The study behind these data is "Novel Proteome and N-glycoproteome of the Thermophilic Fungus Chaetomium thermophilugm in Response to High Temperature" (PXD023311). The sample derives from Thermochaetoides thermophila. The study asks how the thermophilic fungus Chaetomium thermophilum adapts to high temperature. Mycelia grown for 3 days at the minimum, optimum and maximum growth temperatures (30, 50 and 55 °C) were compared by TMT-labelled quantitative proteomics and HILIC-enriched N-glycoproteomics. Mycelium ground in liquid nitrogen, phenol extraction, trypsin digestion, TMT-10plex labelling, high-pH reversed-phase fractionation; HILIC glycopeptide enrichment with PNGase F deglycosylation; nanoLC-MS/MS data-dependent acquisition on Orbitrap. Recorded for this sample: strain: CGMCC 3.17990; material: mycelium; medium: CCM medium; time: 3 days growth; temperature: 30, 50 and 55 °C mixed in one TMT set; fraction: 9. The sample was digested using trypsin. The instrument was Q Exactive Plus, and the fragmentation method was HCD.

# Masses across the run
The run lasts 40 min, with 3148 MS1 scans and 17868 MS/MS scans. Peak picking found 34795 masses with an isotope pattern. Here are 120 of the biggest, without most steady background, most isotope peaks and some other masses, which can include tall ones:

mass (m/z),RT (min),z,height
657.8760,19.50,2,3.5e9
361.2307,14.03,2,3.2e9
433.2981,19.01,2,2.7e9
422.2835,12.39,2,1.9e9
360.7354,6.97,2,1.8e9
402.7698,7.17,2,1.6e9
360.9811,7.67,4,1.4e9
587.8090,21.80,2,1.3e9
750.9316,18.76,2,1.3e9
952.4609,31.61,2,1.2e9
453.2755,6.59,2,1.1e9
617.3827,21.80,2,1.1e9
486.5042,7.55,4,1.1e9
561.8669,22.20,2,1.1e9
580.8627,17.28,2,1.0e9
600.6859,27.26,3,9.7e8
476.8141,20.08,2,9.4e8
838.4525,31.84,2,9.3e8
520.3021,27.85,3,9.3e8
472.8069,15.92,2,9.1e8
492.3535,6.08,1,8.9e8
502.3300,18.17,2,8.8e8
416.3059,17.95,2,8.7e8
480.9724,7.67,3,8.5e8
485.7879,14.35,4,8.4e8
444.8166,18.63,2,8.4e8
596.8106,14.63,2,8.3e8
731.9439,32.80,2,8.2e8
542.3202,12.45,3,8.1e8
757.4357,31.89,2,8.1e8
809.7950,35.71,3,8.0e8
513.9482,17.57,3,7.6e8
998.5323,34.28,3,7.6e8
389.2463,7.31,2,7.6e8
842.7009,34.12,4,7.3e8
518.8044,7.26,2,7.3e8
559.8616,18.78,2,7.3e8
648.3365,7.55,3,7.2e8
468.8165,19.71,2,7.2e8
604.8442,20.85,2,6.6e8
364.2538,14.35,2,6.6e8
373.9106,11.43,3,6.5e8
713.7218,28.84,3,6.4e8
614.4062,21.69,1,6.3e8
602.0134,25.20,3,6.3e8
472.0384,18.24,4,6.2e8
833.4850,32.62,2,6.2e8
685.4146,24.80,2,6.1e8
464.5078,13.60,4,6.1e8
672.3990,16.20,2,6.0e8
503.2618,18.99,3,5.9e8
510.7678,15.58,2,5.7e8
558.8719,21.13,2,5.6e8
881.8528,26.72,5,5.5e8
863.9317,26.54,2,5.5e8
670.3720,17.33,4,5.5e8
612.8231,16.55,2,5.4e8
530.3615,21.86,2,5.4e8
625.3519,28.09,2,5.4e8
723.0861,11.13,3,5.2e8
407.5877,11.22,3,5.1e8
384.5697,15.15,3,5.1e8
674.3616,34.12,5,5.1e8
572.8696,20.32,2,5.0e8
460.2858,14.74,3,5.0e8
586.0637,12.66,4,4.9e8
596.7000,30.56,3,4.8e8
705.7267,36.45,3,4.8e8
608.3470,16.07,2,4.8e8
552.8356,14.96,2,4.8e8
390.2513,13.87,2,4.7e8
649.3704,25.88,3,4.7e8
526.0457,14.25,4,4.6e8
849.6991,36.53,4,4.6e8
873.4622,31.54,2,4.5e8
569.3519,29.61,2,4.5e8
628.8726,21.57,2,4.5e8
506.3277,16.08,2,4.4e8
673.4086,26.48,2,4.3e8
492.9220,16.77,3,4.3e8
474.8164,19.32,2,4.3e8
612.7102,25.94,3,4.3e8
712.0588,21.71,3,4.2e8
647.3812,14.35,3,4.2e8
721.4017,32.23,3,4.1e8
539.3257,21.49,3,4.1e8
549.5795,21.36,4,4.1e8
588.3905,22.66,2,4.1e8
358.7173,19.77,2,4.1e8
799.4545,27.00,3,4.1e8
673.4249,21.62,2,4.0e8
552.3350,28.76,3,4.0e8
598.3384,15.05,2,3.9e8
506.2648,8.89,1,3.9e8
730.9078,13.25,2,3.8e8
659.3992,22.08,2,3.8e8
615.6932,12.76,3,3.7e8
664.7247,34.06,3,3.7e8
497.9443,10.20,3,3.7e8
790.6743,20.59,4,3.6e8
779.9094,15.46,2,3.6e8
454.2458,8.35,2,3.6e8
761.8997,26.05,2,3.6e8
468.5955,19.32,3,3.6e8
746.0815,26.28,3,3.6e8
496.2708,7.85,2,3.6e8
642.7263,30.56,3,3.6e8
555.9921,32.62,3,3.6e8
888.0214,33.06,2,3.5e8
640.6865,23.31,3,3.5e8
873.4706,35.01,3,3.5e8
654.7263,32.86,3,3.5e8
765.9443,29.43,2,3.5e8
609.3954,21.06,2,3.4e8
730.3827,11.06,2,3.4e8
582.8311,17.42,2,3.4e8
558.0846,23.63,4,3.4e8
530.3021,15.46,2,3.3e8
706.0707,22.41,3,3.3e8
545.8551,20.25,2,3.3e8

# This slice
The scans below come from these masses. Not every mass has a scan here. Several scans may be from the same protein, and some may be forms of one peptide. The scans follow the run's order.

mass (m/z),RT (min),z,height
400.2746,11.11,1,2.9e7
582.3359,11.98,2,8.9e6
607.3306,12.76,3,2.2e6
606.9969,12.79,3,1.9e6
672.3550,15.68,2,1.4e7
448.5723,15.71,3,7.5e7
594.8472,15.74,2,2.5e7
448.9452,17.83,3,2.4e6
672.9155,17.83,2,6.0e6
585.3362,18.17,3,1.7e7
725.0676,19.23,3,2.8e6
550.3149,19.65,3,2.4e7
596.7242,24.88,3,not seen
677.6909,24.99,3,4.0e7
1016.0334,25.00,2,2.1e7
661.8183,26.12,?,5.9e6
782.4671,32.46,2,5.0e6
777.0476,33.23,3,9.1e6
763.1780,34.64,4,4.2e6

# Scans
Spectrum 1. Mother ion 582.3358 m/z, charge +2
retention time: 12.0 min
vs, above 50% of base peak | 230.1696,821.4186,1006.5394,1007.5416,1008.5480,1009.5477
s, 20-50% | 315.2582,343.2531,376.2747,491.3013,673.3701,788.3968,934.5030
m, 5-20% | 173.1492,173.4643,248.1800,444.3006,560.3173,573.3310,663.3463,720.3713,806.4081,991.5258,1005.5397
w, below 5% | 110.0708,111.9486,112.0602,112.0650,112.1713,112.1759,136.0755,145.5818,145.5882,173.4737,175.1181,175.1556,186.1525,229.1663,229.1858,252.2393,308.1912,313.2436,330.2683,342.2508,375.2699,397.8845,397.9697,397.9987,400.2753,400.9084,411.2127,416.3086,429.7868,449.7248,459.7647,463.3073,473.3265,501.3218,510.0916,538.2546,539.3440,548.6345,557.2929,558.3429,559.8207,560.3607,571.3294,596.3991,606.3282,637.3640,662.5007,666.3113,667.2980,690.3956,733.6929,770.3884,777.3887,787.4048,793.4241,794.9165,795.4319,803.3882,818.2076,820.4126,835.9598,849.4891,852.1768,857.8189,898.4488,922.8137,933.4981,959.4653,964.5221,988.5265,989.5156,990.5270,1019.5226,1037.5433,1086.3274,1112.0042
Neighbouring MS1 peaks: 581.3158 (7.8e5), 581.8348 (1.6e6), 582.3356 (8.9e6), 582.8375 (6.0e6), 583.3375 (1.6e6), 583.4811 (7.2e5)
Possible sequences:
1. (+229.16)-ITGGN(+0.98)DK(+229.16), probability 99%
Source protein: 40S ribosomal protein S6 (CTHT_0005340, G0RY43, Chaetomium thermophilum)
Ion assignments:
230.17,cleaved tag
315.26,a1+
343.25,b1+
376.27,y1+
411.21,y6++
416.31,a2+
444.30,b2+
473.33,a3+
491.30,y2+
501.32,b3+
558.34,b4+
573.33,p-H2O++
606.33,y3+
663.35,y4+
673.37,b5+
720.37,y5+
770.39,b6-H2O+
788.40,b6+
821.42,y6+

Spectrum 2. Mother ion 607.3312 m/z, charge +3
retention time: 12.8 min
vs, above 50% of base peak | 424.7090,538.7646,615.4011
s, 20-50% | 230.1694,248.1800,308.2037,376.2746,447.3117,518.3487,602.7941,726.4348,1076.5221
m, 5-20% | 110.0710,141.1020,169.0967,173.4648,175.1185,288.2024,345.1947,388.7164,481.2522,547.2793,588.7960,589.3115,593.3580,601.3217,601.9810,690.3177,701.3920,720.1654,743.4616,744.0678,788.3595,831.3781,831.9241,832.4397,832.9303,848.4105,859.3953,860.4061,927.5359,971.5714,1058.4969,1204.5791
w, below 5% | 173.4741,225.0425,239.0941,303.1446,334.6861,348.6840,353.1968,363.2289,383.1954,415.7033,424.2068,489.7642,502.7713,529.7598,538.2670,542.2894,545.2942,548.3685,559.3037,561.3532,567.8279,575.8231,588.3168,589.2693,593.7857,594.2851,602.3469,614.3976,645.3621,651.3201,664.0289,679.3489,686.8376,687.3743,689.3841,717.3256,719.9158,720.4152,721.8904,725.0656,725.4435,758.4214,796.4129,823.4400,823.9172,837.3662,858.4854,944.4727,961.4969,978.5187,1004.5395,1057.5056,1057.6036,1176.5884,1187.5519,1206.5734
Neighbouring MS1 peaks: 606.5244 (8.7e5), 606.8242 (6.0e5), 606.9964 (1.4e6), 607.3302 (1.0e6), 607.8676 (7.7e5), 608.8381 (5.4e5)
Possible sequences:
1. (+229.16)-RESMDIDQPAAK(+229.16) isolated at M+1, probability 99%
Source protein: 26S proteasome regulatory subunit RPN2 (CTHT_0018170, G0S2R3, Chaetomium thermophilum)
Ion assignments:
141.10,int. PA-CO
169.10,int. PA
230.17,cleaved tag
308.20,y4++
376.27,y1+
415.70,b5-H2O++
424.71,b5++
447.31,y2+
481.25,b6++
518.35,y3+
529.76,b7-H2O++
538.76,b7++
593.79,b8-H2O++
594.29,b8-NH3++
601.32,p-NH3+++
602.35,b3+
602.79,b8++
615.40,y4+
651.32,b9++
686.84,b10++
726.43,y5-NH3+
743.46,y5+
831.38,b5-NH3+
848.41,b5+
858.49,y6+
944.47,b6-NH3+
961.50,b6+
971.57,y7+
1076.52,b7+
1176.59,a8+
1187.55,b8-NH3+
1204.58,b8+

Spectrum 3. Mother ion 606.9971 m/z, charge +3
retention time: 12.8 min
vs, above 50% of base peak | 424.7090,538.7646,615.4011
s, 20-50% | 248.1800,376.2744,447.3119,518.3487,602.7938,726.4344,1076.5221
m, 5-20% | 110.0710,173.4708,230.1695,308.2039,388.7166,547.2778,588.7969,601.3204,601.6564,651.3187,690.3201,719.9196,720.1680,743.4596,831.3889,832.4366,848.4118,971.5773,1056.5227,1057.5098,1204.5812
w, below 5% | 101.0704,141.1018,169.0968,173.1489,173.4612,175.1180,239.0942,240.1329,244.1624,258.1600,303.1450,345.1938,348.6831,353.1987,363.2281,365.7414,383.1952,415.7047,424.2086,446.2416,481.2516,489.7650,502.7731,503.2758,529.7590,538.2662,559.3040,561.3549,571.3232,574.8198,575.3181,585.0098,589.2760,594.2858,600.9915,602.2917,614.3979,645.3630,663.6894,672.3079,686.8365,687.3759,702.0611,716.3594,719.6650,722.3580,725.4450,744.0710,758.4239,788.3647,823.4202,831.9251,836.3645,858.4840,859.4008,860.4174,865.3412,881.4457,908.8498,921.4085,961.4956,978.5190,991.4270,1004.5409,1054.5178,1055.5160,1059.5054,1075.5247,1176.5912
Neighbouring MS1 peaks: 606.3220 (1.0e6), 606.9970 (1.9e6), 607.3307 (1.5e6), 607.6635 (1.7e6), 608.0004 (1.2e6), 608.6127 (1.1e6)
Possible sequences:
1. (+229.16)-RESMDIDQPAAK(+229.16), probability 99%
Source protein: 26S proteasome regulatory subunit RPN2 (CTHT_0018170, G0S2R3, Chaetomium thermophilum)
Ion assignments:
101.07,imm(Q)
141.10,int. PA-CO
169.10,int. PA
230.17,cleaved tag
240.13,int. PAA
258.16,b2++
308.20,y4++
376.27,y1+
415.70,b5-H2O++
424.71,b5++
447.31,y2+
481.25,b6++
518.35,y3+
529.76,b7-H2O++
538.76,b7++
594.29,b8-NH3++
600.99,p-H2O+++
601.32,p-NH3+++
601.66,p-NH3+++ isotope
602.79,b8++
615.40,y4+
651.32,b9++
686.84,b10++
716.36,b4-NH3+
722.36,b11++
726.43,y5-NH3+
743.46,y5+
831.39,b5-NH3+
848.41,b5+
858.48,y6+
961.50,b6+
971.58,y7+
1059.51,b7-NH3+
1076.52,b7+
1176.59,a8+
1204.58,b8+

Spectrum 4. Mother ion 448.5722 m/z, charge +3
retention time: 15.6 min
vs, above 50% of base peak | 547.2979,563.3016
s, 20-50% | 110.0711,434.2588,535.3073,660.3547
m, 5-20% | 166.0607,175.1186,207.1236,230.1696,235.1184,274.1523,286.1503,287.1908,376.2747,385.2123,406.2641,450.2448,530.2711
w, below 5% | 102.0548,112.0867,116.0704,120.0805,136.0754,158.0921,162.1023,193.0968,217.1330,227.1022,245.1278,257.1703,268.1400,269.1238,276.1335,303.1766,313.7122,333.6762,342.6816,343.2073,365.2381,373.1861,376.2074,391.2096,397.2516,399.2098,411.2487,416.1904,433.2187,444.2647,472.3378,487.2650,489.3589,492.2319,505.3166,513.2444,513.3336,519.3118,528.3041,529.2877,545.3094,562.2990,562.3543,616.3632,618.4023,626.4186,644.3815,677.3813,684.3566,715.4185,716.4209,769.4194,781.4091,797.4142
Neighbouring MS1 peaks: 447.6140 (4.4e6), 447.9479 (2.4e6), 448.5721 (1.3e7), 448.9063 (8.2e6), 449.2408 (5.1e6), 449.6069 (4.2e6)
Possible sequences:
1. (+229.16)-GFEPHPFQR, probability 99%
Source protein: Uncharacterized protein (CTHT_0062700, G0SE71, Chaetomium thermophilum)
Ion assignments:
102.05,imm(E)
110.07,imm(H)
112.09,imm(R-NH3)
120.08,imm(F)
158.09,y1-NH3+
175.12,y1+
207.12,int. PH-CO
217.13,int. PF-CO
227.10,int. EP
230.17,cleaved tag
235.12,int. PH
245.13,int. PF
274.15,y4++
276.13,int. FQ
286.15,y2-NH3+
287.19,b1+
303.18,y2+
342.68,y5++
373.19,int. PFQ
391.21,y6++
399.21,b5++
406.26,a2+
433.22,y3-NH3+
434.26,b2+
450.24,y3+
529.29,y4-H2O+
530.27,y4-NH3+
535.31,a3+
547.30,y4+
563.30,b3+
660.35,b4+
684.36,y5+
769.42,a5+
781.41,y6+
797.41,b5+
Apparently also in the isolation window: (+229.16)-VDTVALHK(+229.16), charge 3, m/z 447.61; its peaks: y1+ 376.27, b2+ 444.26, y2+ 513.33, b3+ 545.31, y3+ 626.42, b4+ 644.38, b5+ 715.42

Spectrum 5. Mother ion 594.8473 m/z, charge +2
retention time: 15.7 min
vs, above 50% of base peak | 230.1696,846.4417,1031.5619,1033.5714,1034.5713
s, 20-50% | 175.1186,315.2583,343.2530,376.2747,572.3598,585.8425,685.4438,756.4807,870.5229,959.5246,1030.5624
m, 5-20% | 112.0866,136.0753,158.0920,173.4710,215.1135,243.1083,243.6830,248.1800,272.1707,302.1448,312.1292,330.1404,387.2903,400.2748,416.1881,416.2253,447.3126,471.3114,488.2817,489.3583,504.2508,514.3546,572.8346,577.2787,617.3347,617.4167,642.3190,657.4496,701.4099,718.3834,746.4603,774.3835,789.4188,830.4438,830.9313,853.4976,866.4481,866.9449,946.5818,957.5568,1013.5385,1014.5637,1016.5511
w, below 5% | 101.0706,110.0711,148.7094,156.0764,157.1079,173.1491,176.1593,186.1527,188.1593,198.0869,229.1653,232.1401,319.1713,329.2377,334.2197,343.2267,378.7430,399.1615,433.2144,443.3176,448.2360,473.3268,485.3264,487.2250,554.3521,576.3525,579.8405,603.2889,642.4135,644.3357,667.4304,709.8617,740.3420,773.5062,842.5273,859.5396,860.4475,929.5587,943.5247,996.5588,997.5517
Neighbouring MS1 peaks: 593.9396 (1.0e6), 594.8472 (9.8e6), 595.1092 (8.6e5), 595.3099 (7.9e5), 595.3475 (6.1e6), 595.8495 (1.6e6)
Possible sequences:
1. (+229.16)-LGATLANSGR, probability 99%
Source protein: Peroxisomal targeting signal receptor (CTHT_0008970, G0S072, Chaetomium thermophilum)
Ion assignments:
112.09,imm(R-NH3)
157.11,y1-H2O+
158.09,y1-NH3+
175.12,y1+
215.11,y2-NH3+
230.17,cleaved tag
232.14,y2+
302.14,y3-NH3+
315.26,a1+
319.17,y3+
330.14,int. ANSG
343.25,b1+
400.27,b2+
416.19,y4-NH3+
433.21,y4+
443.32,a3+
471.31,b3+
487.23,y5-NH3+
504.25,y5+
554.35,b4-H2O+
572.36,b4+
585.84,p-H2O++
617.33,y6+
657.45,a5+
667.43,b5-H2O+
685.44,b5+
718.38,y7+
756.48,b6+
789.42,y8+
842.53,a7+
846.44,y9+
853.50,b7-NH3+
870.52,b7+
929.56,a8+
957.56,b8+
996.56,b9-H2O+
997.55,b9-NH3+

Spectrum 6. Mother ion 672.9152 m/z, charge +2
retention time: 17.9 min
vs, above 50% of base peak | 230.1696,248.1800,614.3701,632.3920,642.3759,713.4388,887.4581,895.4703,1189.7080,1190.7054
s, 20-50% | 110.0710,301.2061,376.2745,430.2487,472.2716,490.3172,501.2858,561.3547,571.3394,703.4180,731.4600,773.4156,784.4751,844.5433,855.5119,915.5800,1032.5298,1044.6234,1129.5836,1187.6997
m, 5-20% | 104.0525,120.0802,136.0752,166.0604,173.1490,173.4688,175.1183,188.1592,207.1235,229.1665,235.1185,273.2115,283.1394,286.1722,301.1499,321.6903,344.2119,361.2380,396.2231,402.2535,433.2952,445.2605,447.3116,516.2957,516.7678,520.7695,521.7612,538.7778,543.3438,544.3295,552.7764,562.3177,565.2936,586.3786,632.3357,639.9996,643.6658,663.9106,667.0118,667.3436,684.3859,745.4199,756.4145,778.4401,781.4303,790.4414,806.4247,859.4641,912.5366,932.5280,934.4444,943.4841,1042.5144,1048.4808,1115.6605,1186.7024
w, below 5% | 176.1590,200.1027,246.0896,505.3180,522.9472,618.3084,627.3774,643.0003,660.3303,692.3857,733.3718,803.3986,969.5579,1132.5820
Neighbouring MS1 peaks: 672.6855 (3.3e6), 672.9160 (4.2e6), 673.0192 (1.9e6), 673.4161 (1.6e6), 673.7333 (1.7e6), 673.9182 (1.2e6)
Possible sequences:
1. (+229.16)-AEALVAAGGK(+229.16), probability 99%
Source protein: GPI ethanolamine phosphate transferase 3-like protein (CTHT_0023260, G0S4R5, Chaetomium thermophilum)
Ion assignments:
200.10,int. AAG
230.17,cleaved tag
273.21,a1+
301.21,b1+
376.27,y1+
402.25,a2+
430.25,b2+
433.30,y2+
490.32,y3+
501.29,b3+
543.34,y4-H2O+
544.33,y4-NH3+
561.35,y4+
586.38,a4+
614.37,b4+
632.39,y5+
663.91,p-H2O++
713.44,b5+
731.46,y6+
784.48,b6+
844.54,y7+
855.51,b7+
912.54,b8+
915.58,y8+
969.56,b9+
1044.62,y9+

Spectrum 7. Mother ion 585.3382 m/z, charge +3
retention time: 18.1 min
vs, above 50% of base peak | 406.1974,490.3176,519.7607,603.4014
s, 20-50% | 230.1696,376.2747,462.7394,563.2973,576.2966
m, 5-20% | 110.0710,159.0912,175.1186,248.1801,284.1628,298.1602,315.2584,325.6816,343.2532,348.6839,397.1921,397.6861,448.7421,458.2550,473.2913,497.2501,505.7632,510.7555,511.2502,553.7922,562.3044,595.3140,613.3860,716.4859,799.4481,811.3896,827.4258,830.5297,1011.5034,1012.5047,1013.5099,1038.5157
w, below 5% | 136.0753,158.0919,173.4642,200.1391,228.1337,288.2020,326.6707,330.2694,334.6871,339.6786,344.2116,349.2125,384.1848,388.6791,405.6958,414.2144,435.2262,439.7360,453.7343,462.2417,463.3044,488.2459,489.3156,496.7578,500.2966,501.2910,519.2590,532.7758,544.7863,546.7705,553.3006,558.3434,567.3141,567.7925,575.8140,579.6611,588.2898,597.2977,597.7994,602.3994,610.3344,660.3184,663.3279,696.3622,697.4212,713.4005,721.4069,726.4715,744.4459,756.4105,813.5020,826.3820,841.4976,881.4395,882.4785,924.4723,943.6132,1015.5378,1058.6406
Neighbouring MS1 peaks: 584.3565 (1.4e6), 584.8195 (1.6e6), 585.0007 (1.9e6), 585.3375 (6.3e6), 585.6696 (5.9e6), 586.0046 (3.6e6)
Possible sequences:
1. (+229.16)-NNHTDLNILNK(+229.16), probability 99%
Source protein: 26S proteasome regulatory subunit RPN2 (CTHT_0018170, G0S2R3, Chaetomium thermophilum)
Ion assignments:
110.07,imm(H)
200.14,int. LN-CO
228.13,int. LN
230.17,cleaved tag
298.16,b3++
339.68,b4-H2O++
344.21,b1+
348.68,b4++
376.27,y1+
397.19,b5-H2O++
397.69,b5-NH3++
406.20,b5++
453.73,b6-H2O++
458.26,b2+
462.74,b6++
473.29,y2-NH3+
490.32,y2+
510.76,b7-H2O++
511.25,b7-NH3++
519.76,b7++
567.31,a3+
567.79,b8-NH3++
576.30,b8++
579.66,p-NH3+++
595.31,b3+
603.40,y3+
696.36,b4+
716.49,y4+
811.39,b5+
813.50,y5-NH3+
830.53,y5+
924.47,b6+
943.61,y6+
1038.52,b7+
1058.64,y7+

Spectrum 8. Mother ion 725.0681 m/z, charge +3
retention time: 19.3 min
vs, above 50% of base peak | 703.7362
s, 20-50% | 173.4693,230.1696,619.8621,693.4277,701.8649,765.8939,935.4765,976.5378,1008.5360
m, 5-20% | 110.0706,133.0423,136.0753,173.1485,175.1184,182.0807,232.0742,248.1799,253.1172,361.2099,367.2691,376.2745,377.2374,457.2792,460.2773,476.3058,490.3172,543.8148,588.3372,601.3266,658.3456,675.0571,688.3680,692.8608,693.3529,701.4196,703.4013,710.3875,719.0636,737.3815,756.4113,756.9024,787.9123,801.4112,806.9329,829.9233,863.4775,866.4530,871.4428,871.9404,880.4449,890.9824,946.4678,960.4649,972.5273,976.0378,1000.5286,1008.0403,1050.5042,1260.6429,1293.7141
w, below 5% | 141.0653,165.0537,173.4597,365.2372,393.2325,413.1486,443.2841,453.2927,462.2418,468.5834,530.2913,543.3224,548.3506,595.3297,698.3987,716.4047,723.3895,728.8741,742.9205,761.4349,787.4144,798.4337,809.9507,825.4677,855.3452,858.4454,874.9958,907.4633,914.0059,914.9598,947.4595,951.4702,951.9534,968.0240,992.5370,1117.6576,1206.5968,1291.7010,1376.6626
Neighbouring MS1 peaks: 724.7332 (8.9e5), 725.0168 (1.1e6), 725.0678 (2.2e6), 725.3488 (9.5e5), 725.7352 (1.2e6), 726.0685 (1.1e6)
Possible sequences:
1. (+229.16)-YYK(+229.16)PLDGSETLTTAR, probability 99%
Source protein: Zinc finger domain-containing protein (CTHT_0035280, G0S6R0, Chaetomium thermophilum)
Ion assignments:
136.08,imm(Y)
175.12,y1+
230.17,cleaved tag
365.24,a1+
393.23,b1+
457.28,b3++
543.32,y5-H2O+
619.86,b6++
719.06,p-H2O+++
756.41,b9++
806.93,b10++
863.48,b11++
890.98,y14++
914.01,b12++
935.48,y9+
1050.50,y10+
1260.64,y12+

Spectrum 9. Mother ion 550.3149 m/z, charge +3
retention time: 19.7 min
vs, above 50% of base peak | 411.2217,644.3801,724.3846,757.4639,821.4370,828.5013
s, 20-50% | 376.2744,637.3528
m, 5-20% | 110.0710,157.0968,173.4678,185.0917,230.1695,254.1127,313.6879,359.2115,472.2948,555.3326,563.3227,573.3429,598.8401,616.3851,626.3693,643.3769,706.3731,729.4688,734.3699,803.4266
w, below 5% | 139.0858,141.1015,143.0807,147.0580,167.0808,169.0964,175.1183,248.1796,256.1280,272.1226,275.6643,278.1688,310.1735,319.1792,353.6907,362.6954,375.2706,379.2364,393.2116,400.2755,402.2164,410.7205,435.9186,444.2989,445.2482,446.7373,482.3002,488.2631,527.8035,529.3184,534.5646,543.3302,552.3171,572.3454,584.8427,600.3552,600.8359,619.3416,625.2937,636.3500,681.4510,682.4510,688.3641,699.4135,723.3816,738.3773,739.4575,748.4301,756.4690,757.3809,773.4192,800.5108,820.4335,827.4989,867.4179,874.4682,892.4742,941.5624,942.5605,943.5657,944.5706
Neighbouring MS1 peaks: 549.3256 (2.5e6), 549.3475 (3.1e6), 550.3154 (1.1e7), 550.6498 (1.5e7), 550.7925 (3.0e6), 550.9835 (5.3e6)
Possible sequences: none found

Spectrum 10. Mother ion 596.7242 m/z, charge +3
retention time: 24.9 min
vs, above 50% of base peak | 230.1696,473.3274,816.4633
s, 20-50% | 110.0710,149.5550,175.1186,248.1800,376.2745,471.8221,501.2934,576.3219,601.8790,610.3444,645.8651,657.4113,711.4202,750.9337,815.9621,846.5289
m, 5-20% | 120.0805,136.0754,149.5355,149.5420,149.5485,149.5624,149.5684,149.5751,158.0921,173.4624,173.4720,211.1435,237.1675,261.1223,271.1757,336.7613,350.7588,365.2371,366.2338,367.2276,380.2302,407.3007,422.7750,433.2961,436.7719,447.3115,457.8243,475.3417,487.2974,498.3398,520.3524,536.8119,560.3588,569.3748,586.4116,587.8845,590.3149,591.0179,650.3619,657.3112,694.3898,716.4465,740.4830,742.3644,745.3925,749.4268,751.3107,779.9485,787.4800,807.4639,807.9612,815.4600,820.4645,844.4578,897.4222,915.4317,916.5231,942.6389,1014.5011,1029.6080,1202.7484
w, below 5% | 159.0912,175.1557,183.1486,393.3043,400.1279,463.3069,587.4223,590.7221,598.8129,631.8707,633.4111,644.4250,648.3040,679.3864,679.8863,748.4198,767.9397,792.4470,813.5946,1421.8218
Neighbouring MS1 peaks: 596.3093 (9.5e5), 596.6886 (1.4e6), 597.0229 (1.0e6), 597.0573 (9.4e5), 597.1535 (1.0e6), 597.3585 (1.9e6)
Possible sequences:
1. (+229.16)-K(+229.16)LLEPYLPK(+229.16), probability 99%
Source protein: 26S proteasome regulatory subunit RPN2 (CTHT_0018170, G0S2R3, Chaetomium thermophilum)
Ion assignments:
136.08,imm(Y)
230.17,cleaved tag
237.17,y2++
350.76,b2++
376.27,y1+
407.30,b3++
463.31,b4-NH3++
471.82,b4++
473.33,y2+
520.35,b5++
586.41,y3+
587.42,b1+
590.72,p-H2O+++
601.88,b6++
813.59,b3+
846.53,y5+
942.64,b4+
1202.75,b6+

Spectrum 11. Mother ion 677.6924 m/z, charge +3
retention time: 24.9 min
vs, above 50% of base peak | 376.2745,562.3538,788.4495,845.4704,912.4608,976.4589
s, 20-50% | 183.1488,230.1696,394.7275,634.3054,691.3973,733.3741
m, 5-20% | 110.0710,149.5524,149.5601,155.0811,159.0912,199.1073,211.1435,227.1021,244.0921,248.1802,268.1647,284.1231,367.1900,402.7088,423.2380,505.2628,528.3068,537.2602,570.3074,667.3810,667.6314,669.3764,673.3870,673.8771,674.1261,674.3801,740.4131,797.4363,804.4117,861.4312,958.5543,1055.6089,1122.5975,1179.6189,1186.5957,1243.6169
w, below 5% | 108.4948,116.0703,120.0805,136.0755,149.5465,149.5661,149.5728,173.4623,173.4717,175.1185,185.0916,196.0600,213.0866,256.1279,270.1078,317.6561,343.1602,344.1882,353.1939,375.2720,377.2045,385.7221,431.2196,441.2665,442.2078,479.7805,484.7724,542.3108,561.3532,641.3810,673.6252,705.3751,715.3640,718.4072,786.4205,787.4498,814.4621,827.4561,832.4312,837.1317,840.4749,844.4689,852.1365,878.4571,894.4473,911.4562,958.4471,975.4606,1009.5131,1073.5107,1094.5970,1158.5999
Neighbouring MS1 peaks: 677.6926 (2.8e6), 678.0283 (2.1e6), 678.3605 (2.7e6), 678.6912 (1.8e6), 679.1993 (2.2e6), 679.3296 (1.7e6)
Possible sequences:
1. (+229.16)-M(+15.99)GAEVAGDPLGPEWK(+229.16), probability 99%
Source protein: 40S ribosomal protein S6 (CTHT_0005340, G0RY43, Chaetomium thermophilum)
Ion assignments:
155.08,int. GP
159.09,imm(W)
183.15,int. PL-CO
185.09,int. DP-CO
199.11,int. PE-CO
211.14,int. PL
213.09,int. DP
227.10,int. PE
230.17,cleaved tag
244.09,int. AGD
268.16,int. PLG
270.11,int. GDP
284.12,int. GPE
343.16,int. VAGD
376.27,y1+
377.20,b1+
385.72,y4-H2O++
394.73,y4++
423.24,y5++
441.27,b3-CH4SO+
479.78,y6++
505.26,b3+
528.31,y7++
562.35,y2+
570.31,b4-CH4SO+
634.31,b4+
669.38,b5-CH4SO+
673.39,y3-H2O+
691.40,y3+
705.38,a5+
715.36,b5-H2O+
733.37,b5+
740.41,b6-CH4SO+
788.45,y4+
797.44,b7-CH4SO+
804.41,b6+
827.46,y5-H2O+
845.47,y5+
861.43,b7+
912.46,b8-CH4SO+
958.45,b8-H2O+
958.55,y6+
976.46,b8+
1009.51,b9-CH4SO+
1055.61,y7+
1073.51,b9+
1122.60,b10-CH4SO+
1158.60,a10+
1179.62,b11-CH4SO+
1186.60,b10+
1243.62,b11+

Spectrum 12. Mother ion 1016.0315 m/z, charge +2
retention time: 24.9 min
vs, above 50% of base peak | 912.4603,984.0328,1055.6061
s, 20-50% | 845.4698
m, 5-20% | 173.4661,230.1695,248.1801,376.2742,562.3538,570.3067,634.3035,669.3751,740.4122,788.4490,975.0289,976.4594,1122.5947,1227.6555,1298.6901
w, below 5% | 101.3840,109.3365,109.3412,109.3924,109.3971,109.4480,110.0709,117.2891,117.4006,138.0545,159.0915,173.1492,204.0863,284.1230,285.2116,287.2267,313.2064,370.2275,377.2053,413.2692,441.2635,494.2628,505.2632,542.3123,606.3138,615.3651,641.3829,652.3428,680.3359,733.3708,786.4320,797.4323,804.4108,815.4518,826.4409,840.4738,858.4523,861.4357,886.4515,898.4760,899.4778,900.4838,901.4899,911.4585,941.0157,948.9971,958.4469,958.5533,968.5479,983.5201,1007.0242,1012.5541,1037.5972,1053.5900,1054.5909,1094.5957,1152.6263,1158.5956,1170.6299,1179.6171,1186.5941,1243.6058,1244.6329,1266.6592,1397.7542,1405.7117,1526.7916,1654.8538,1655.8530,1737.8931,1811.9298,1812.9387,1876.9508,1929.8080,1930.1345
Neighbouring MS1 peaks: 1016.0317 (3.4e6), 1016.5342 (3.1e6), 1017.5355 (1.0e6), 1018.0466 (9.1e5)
Same neutral mass as scan 11, at another charge and at about the same time. Shared peaks include scan 11's b10+, b11+, y1+, y2+, y4+, y5+, y6+ and y7+.
Possible sequences:
1. (+229.16)-M(+15.99)GAEVAGDPLGPEWK(+229.16), probability 99%
Source protein: 40S ribosomal protein S6 (CTHT_0005340, G0RY43, Chaetomium thermophilum)
Ion assignments:
159.09,imm(W)
230.17,cleaved tag
284.12,int. GPE
370.23,b2-CH4SO+
376.27,y1+
377.21,b1+
441.26,b3-CH4SO+
494.26,int. PLGPE
505.26,b3+
562.35,y2+
570.31,b4-CH4SO+
606.31,a4+
634.30,b4+
669.38,b5-CH4SO+
680.34,int. PLGPEW
733.37,b5+
740.41,b6-CH4SO+
788.45,y4+
797.43,b7-CH4SO+
804.41,b6+
845.47,y5+
861.44,b7+
912.46,b8-CH4SO+
958.45,b8-H2O+
958.55,y6+
976.46,b8+
984.03,p-CH4SO++
1007.02,p-H2O++
1037.60,y7-H2O+
1055.61,y7+
1122.59,b10-CH4SO+
1152.63,y8-H2O+
1158.60,a10+
1170.63,y8+
1179.62,b11-CH4SO+
1186.59,b10+
1227.66,y9+
1243.61,b11+
1298.69,y10+
1397.75,y11+
1405.71,b13-CH4SO+
1526.79,y12+
1654.85,y14+
1655.85,y14+ isotope

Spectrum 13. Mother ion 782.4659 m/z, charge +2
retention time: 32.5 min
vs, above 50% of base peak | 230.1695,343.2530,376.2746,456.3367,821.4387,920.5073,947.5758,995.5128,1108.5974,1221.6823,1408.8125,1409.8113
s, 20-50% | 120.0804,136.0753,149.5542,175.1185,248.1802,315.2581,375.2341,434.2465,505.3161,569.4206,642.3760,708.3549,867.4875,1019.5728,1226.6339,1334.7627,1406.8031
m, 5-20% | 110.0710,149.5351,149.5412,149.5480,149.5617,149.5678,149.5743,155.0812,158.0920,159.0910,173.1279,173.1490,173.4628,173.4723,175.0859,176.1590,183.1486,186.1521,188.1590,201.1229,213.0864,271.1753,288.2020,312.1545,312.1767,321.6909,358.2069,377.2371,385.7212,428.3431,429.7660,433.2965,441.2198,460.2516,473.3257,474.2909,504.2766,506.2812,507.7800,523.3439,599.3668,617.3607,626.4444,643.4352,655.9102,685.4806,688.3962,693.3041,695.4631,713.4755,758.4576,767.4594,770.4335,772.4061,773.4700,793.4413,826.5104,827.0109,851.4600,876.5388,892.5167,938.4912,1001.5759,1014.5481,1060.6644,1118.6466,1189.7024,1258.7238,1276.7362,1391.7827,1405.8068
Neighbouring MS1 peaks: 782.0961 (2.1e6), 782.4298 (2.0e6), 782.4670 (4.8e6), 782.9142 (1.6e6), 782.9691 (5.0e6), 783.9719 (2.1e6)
Possible sequences:
1. (+229.16)-LLLGSYAIESIR, probability 99%
Source protein: Oxidoreductase-like protein (CTHT_0023920, G0S533, Chaetomium thermophilum)
Ion assignments:
136.08,imm(Y)
158.09,y1-NH3+
175.12,y1+
230.17,cleaved tag
271.18,y2-NH3+
288.20,y2+
315.26,a1+
343.25,b1+
358.21,y3-NH3+
375.23,y3+
428.34,a2+
456.34,b2+
504.28,y4+
569.42,b3+
617.36,y5+
626.44,b4+
685.48,a5+
688.40,y6+
695.46,b5-H2O+
713.48,b5+
773.47,p-H2O++
851.46,y7+
876.54,b6+
938.49,y8+
947.58,b7+
995.51,y9+
1060.66,b8+
1108.60,y10+
1189.70,b9+
1221.68,y11+
1258.72,b10-H2O+
1276.74,b10+

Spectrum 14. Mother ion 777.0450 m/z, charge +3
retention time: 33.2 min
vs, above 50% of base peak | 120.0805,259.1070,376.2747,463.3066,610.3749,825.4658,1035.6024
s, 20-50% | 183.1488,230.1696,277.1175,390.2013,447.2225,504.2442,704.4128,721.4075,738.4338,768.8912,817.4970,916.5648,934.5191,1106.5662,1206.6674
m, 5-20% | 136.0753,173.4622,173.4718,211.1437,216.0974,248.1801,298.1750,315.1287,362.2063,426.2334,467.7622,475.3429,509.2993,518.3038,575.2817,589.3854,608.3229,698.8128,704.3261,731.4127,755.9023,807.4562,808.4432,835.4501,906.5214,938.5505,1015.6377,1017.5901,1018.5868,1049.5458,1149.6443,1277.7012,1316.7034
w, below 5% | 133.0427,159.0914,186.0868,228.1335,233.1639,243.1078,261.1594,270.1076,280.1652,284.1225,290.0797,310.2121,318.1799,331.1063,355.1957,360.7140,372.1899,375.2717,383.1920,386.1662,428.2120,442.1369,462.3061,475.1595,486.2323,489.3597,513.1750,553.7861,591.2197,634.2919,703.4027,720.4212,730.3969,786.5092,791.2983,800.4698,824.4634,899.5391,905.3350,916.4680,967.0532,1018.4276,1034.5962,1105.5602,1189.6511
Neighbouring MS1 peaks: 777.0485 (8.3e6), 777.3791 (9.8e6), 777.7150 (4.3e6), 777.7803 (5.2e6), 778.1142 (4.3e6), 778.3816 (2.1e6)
Possible sequences:
1. (+42.01)-SFLGGAEC(+57.02)STAGNPLSQFSK(+229.16), probability 99%
Source protein: Peroxisomal targeting signal receptor (CTHT_0008970, G0S072, Chaetomium thermophilum)
Ion assignments:
120.08,imm(F)
133.04,imm(C(cam))
183.15,int. PL-CO
186.09,int. GGA
211.14,int. PL
216.10,int. SQ
228.13,int. LGG
230.17,cleaved tag
233.16,int. FL-CO
243.11,int. AGN
259.11,b2-H2O+
261.16,int. FL
277.12,b2+
280.17,int. PLS-H2O
290.08,int. EC(+57.02)
298.18,int. PLS
315.13,int. GGAE
318.18,int. FLG
360.71,y4-H2O++
362.21,a3+
372.19,b3-H2O+
376.27,y1+
390.20,b3+
426.23,int. PLSQ
447.22,b4+
463.31,y2+
486.23,b5-H2O+
504.24,b5+
509.30,y7-H2O++
518.30,y7++
575.28,b6+
610.37,y3+
704.33,b7+
720.42,y4-H2O+
721.41,y4-NH3+
738.43,y4+
807.46,y5-H2O+
808.44,y5-NH3+
825.47,y5+
938.55,y6+
1017.59,y7-H2O+
1018.59,y7-H2O+ isotope
1035.60,y7+
1149.64,y8+
1206.67,y9+
1277.70,y10+

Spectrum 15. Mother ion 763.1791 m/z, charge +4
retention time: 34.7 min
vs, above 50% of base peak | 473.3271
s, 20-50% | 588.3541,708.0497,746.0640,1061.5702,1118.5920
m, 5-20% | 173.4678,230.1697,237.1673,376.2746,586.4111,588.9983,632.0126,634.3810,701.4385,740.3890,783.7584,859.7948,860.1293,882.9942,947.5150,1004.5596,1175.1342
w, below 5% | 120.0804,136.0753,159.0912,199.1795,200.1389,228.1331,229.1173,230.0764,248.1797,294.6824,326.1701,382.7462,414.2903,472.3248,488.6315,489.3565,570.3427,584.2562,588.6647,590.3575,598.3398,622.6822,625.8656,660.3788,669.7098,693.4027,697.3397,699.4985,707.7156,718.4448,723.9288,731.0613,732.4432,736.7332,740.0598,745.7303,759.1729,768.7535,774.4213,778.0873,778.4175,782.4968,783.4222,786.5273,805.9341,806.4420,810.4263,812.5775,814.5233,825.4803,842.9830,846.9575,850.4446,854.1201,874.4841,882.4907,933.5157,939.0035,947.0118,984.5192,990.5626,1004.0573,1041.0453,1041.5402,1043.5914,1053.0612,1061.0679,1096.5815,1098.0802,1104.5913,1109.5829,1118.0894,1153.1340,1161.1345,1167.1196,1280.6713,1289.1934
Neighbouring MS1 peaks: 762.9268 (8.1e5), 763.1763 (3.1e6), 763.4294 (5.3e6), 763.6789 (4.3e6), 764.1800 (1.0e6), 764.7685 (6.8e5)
Possible sequences:
1. (+229.16)-RTEFFK(+229.16)PVWDEIDNLLDPK(+229.16), probability 99%
Source protein: Adenylosuccinate lyase (CTHT_0024020, G0S543, Chaetomium thermophilum)
Ion assignments:
120.08,imm(F)
159.09,imm(W)
200.14,int. NL-CO
228.13,int. NL
229.12,int. ID
230.08,int. DN
230.17,cleaved tag
237.17,y2++
294.68,y3++
326.17,int. LDP
376.27,y1+
473.33,y2+
488.63,b8+++
570.34,y3-H2O+
588.35,y3+
589.00,b10+++
625.87,b6-NH3++
632.01,b11+++
634.38,b6++
669.71,b12+++
701.44,y4+
708.05,b13+++
723.93,b8-NH3++
732.44,b8++
746.06,b14+++
783.76,b15+++
814.52,y5+
825.48,b9++
859.79,b17+++
860.13,b17+++ isotope
874.48,b10-NH3++
882.99,b10++
939.00,b11-NH3++
947.52,b11++
1004.06,b12++
1043.59,y7+
1053.06,b13-NH3++
1061.57,b13++
1109.58,b14-H2O++
1118.59,b14++
1175.13,b15++
1280.67,b17-NH3++
1289.19,b17++

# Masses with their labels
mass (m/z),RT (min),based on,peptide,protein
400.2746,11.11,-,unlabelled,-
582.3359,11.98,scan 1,(+229.16)-ITGGN(+0.98)DK(+229.16),40S ribosomal protein S6 (G0RY43)
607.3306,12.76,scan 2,(+229.16)-RESMDIDQPAAK(+229.16) isolated at M+1,26S proteasome regulatory subunit RPN2 (G0S2R3)
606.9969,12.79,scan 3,(+229.16)-RESMDIDQPAAK(+229.16),26S proteasome regulatory subunit RPN2 (G0S2R3)
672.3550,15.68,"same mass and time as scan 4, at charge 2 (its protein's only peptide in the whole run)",(+229.16)-GFEPHPFQR,Uncharacterized protein (G0SE71) (rests on one peptide)
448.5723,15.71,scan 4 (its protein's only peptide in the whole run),(+229.16)-GFEPHPFQR,Uncharacterized protein (G0SE71) (rests on one peptide)
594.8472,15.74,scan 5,(+229.16)-LGATLANSGR,Peroxisomal targeting signal receptor (G0S072)
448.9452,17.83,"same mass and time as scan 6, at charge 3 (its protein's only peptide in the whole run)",(+229.16)-AEALVAAGGK(+229.16),GPI ethanolamine phosphate transferase 3-like protein (G0S4R5) (rests on one peptide)
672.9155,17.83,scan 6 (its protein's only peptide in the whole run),(+229.16)-AEALVAAGGK(+229.16),GPI ethanolamine phosphate transferase 3-like protein (G0S4R5) (rests on one peptide)
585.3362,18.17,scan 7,(+229.16)-NNHTDLNILNK(+229.16),26S proteasome regulatory subunit RPN2 (G0S2R3)
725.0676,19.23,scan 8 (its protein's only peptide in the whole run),(+229.16)-YYK(+229.16)PLDGSETLTTAR,Zinc finger domain-containing protein (G0S6R0) (rests on one peptide)
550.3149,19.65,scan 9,unlabelled,-
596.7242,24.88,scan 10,(+229.16)-K(+229.16)LLEPYLPK(+229.16),26S proteasome regulatory subunit RPN2 (G0S2R3)
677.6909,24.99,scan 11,(+229.16)-M(+15.99)GAEVAGDPLGPEWK(+229.16),40S ribosomal protein S6 (G0RY43)
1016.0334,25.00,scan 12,(+229.16)-M(+15.99)GAEVAGDPLGPEWK(+229.16),40S ribosomal protein S6 (G0RY43)
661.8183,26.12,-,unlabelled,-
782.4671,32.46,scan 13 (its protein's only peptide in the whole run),(+229.16)-LLLGSYAIESIR,Oxidoreductase-like protein (G0S533) (rests on one peptide)
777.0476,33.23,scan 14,(+42.01)-SFLGGAEC(+57.02)STAGNPLSQFSK(+229.16),Peroxisomal targeting signal receptor (G0S072)
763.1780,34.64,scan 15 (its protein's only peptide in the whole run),(+229.16)-RTEFFK(+229.16)PVWDEIDNLLDPK(+229.16),Adenylosuccinate lyase (G0S543) (rests on one peptide)

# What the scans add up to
- Scans 1, 11 and 12: 2 peptides of 40S ribosomal protein S6 (CTHT_0005340, G0RY43, Chaetomium thermophilum). These scans cover residues 32-46 and 52-58 of its 239 residues.
- Scans 2, 3, 7 and 10: 3 peptides of 26S proteasome regulatory subunit RPN2 (CTHT_0018170, G0S2R3, Chaetomium thermophilum). These scans cover residues 404-414, 482-490 and 915-926 of its 1680 residues.
- Scans 5 and 14: 2 peptides of Peroxisomal targeting signal receptor (CTHT_0008970, G0S072, Chaetomium thermophilum). These scans cover residues 2-21 and 515-524 of its 648 residues.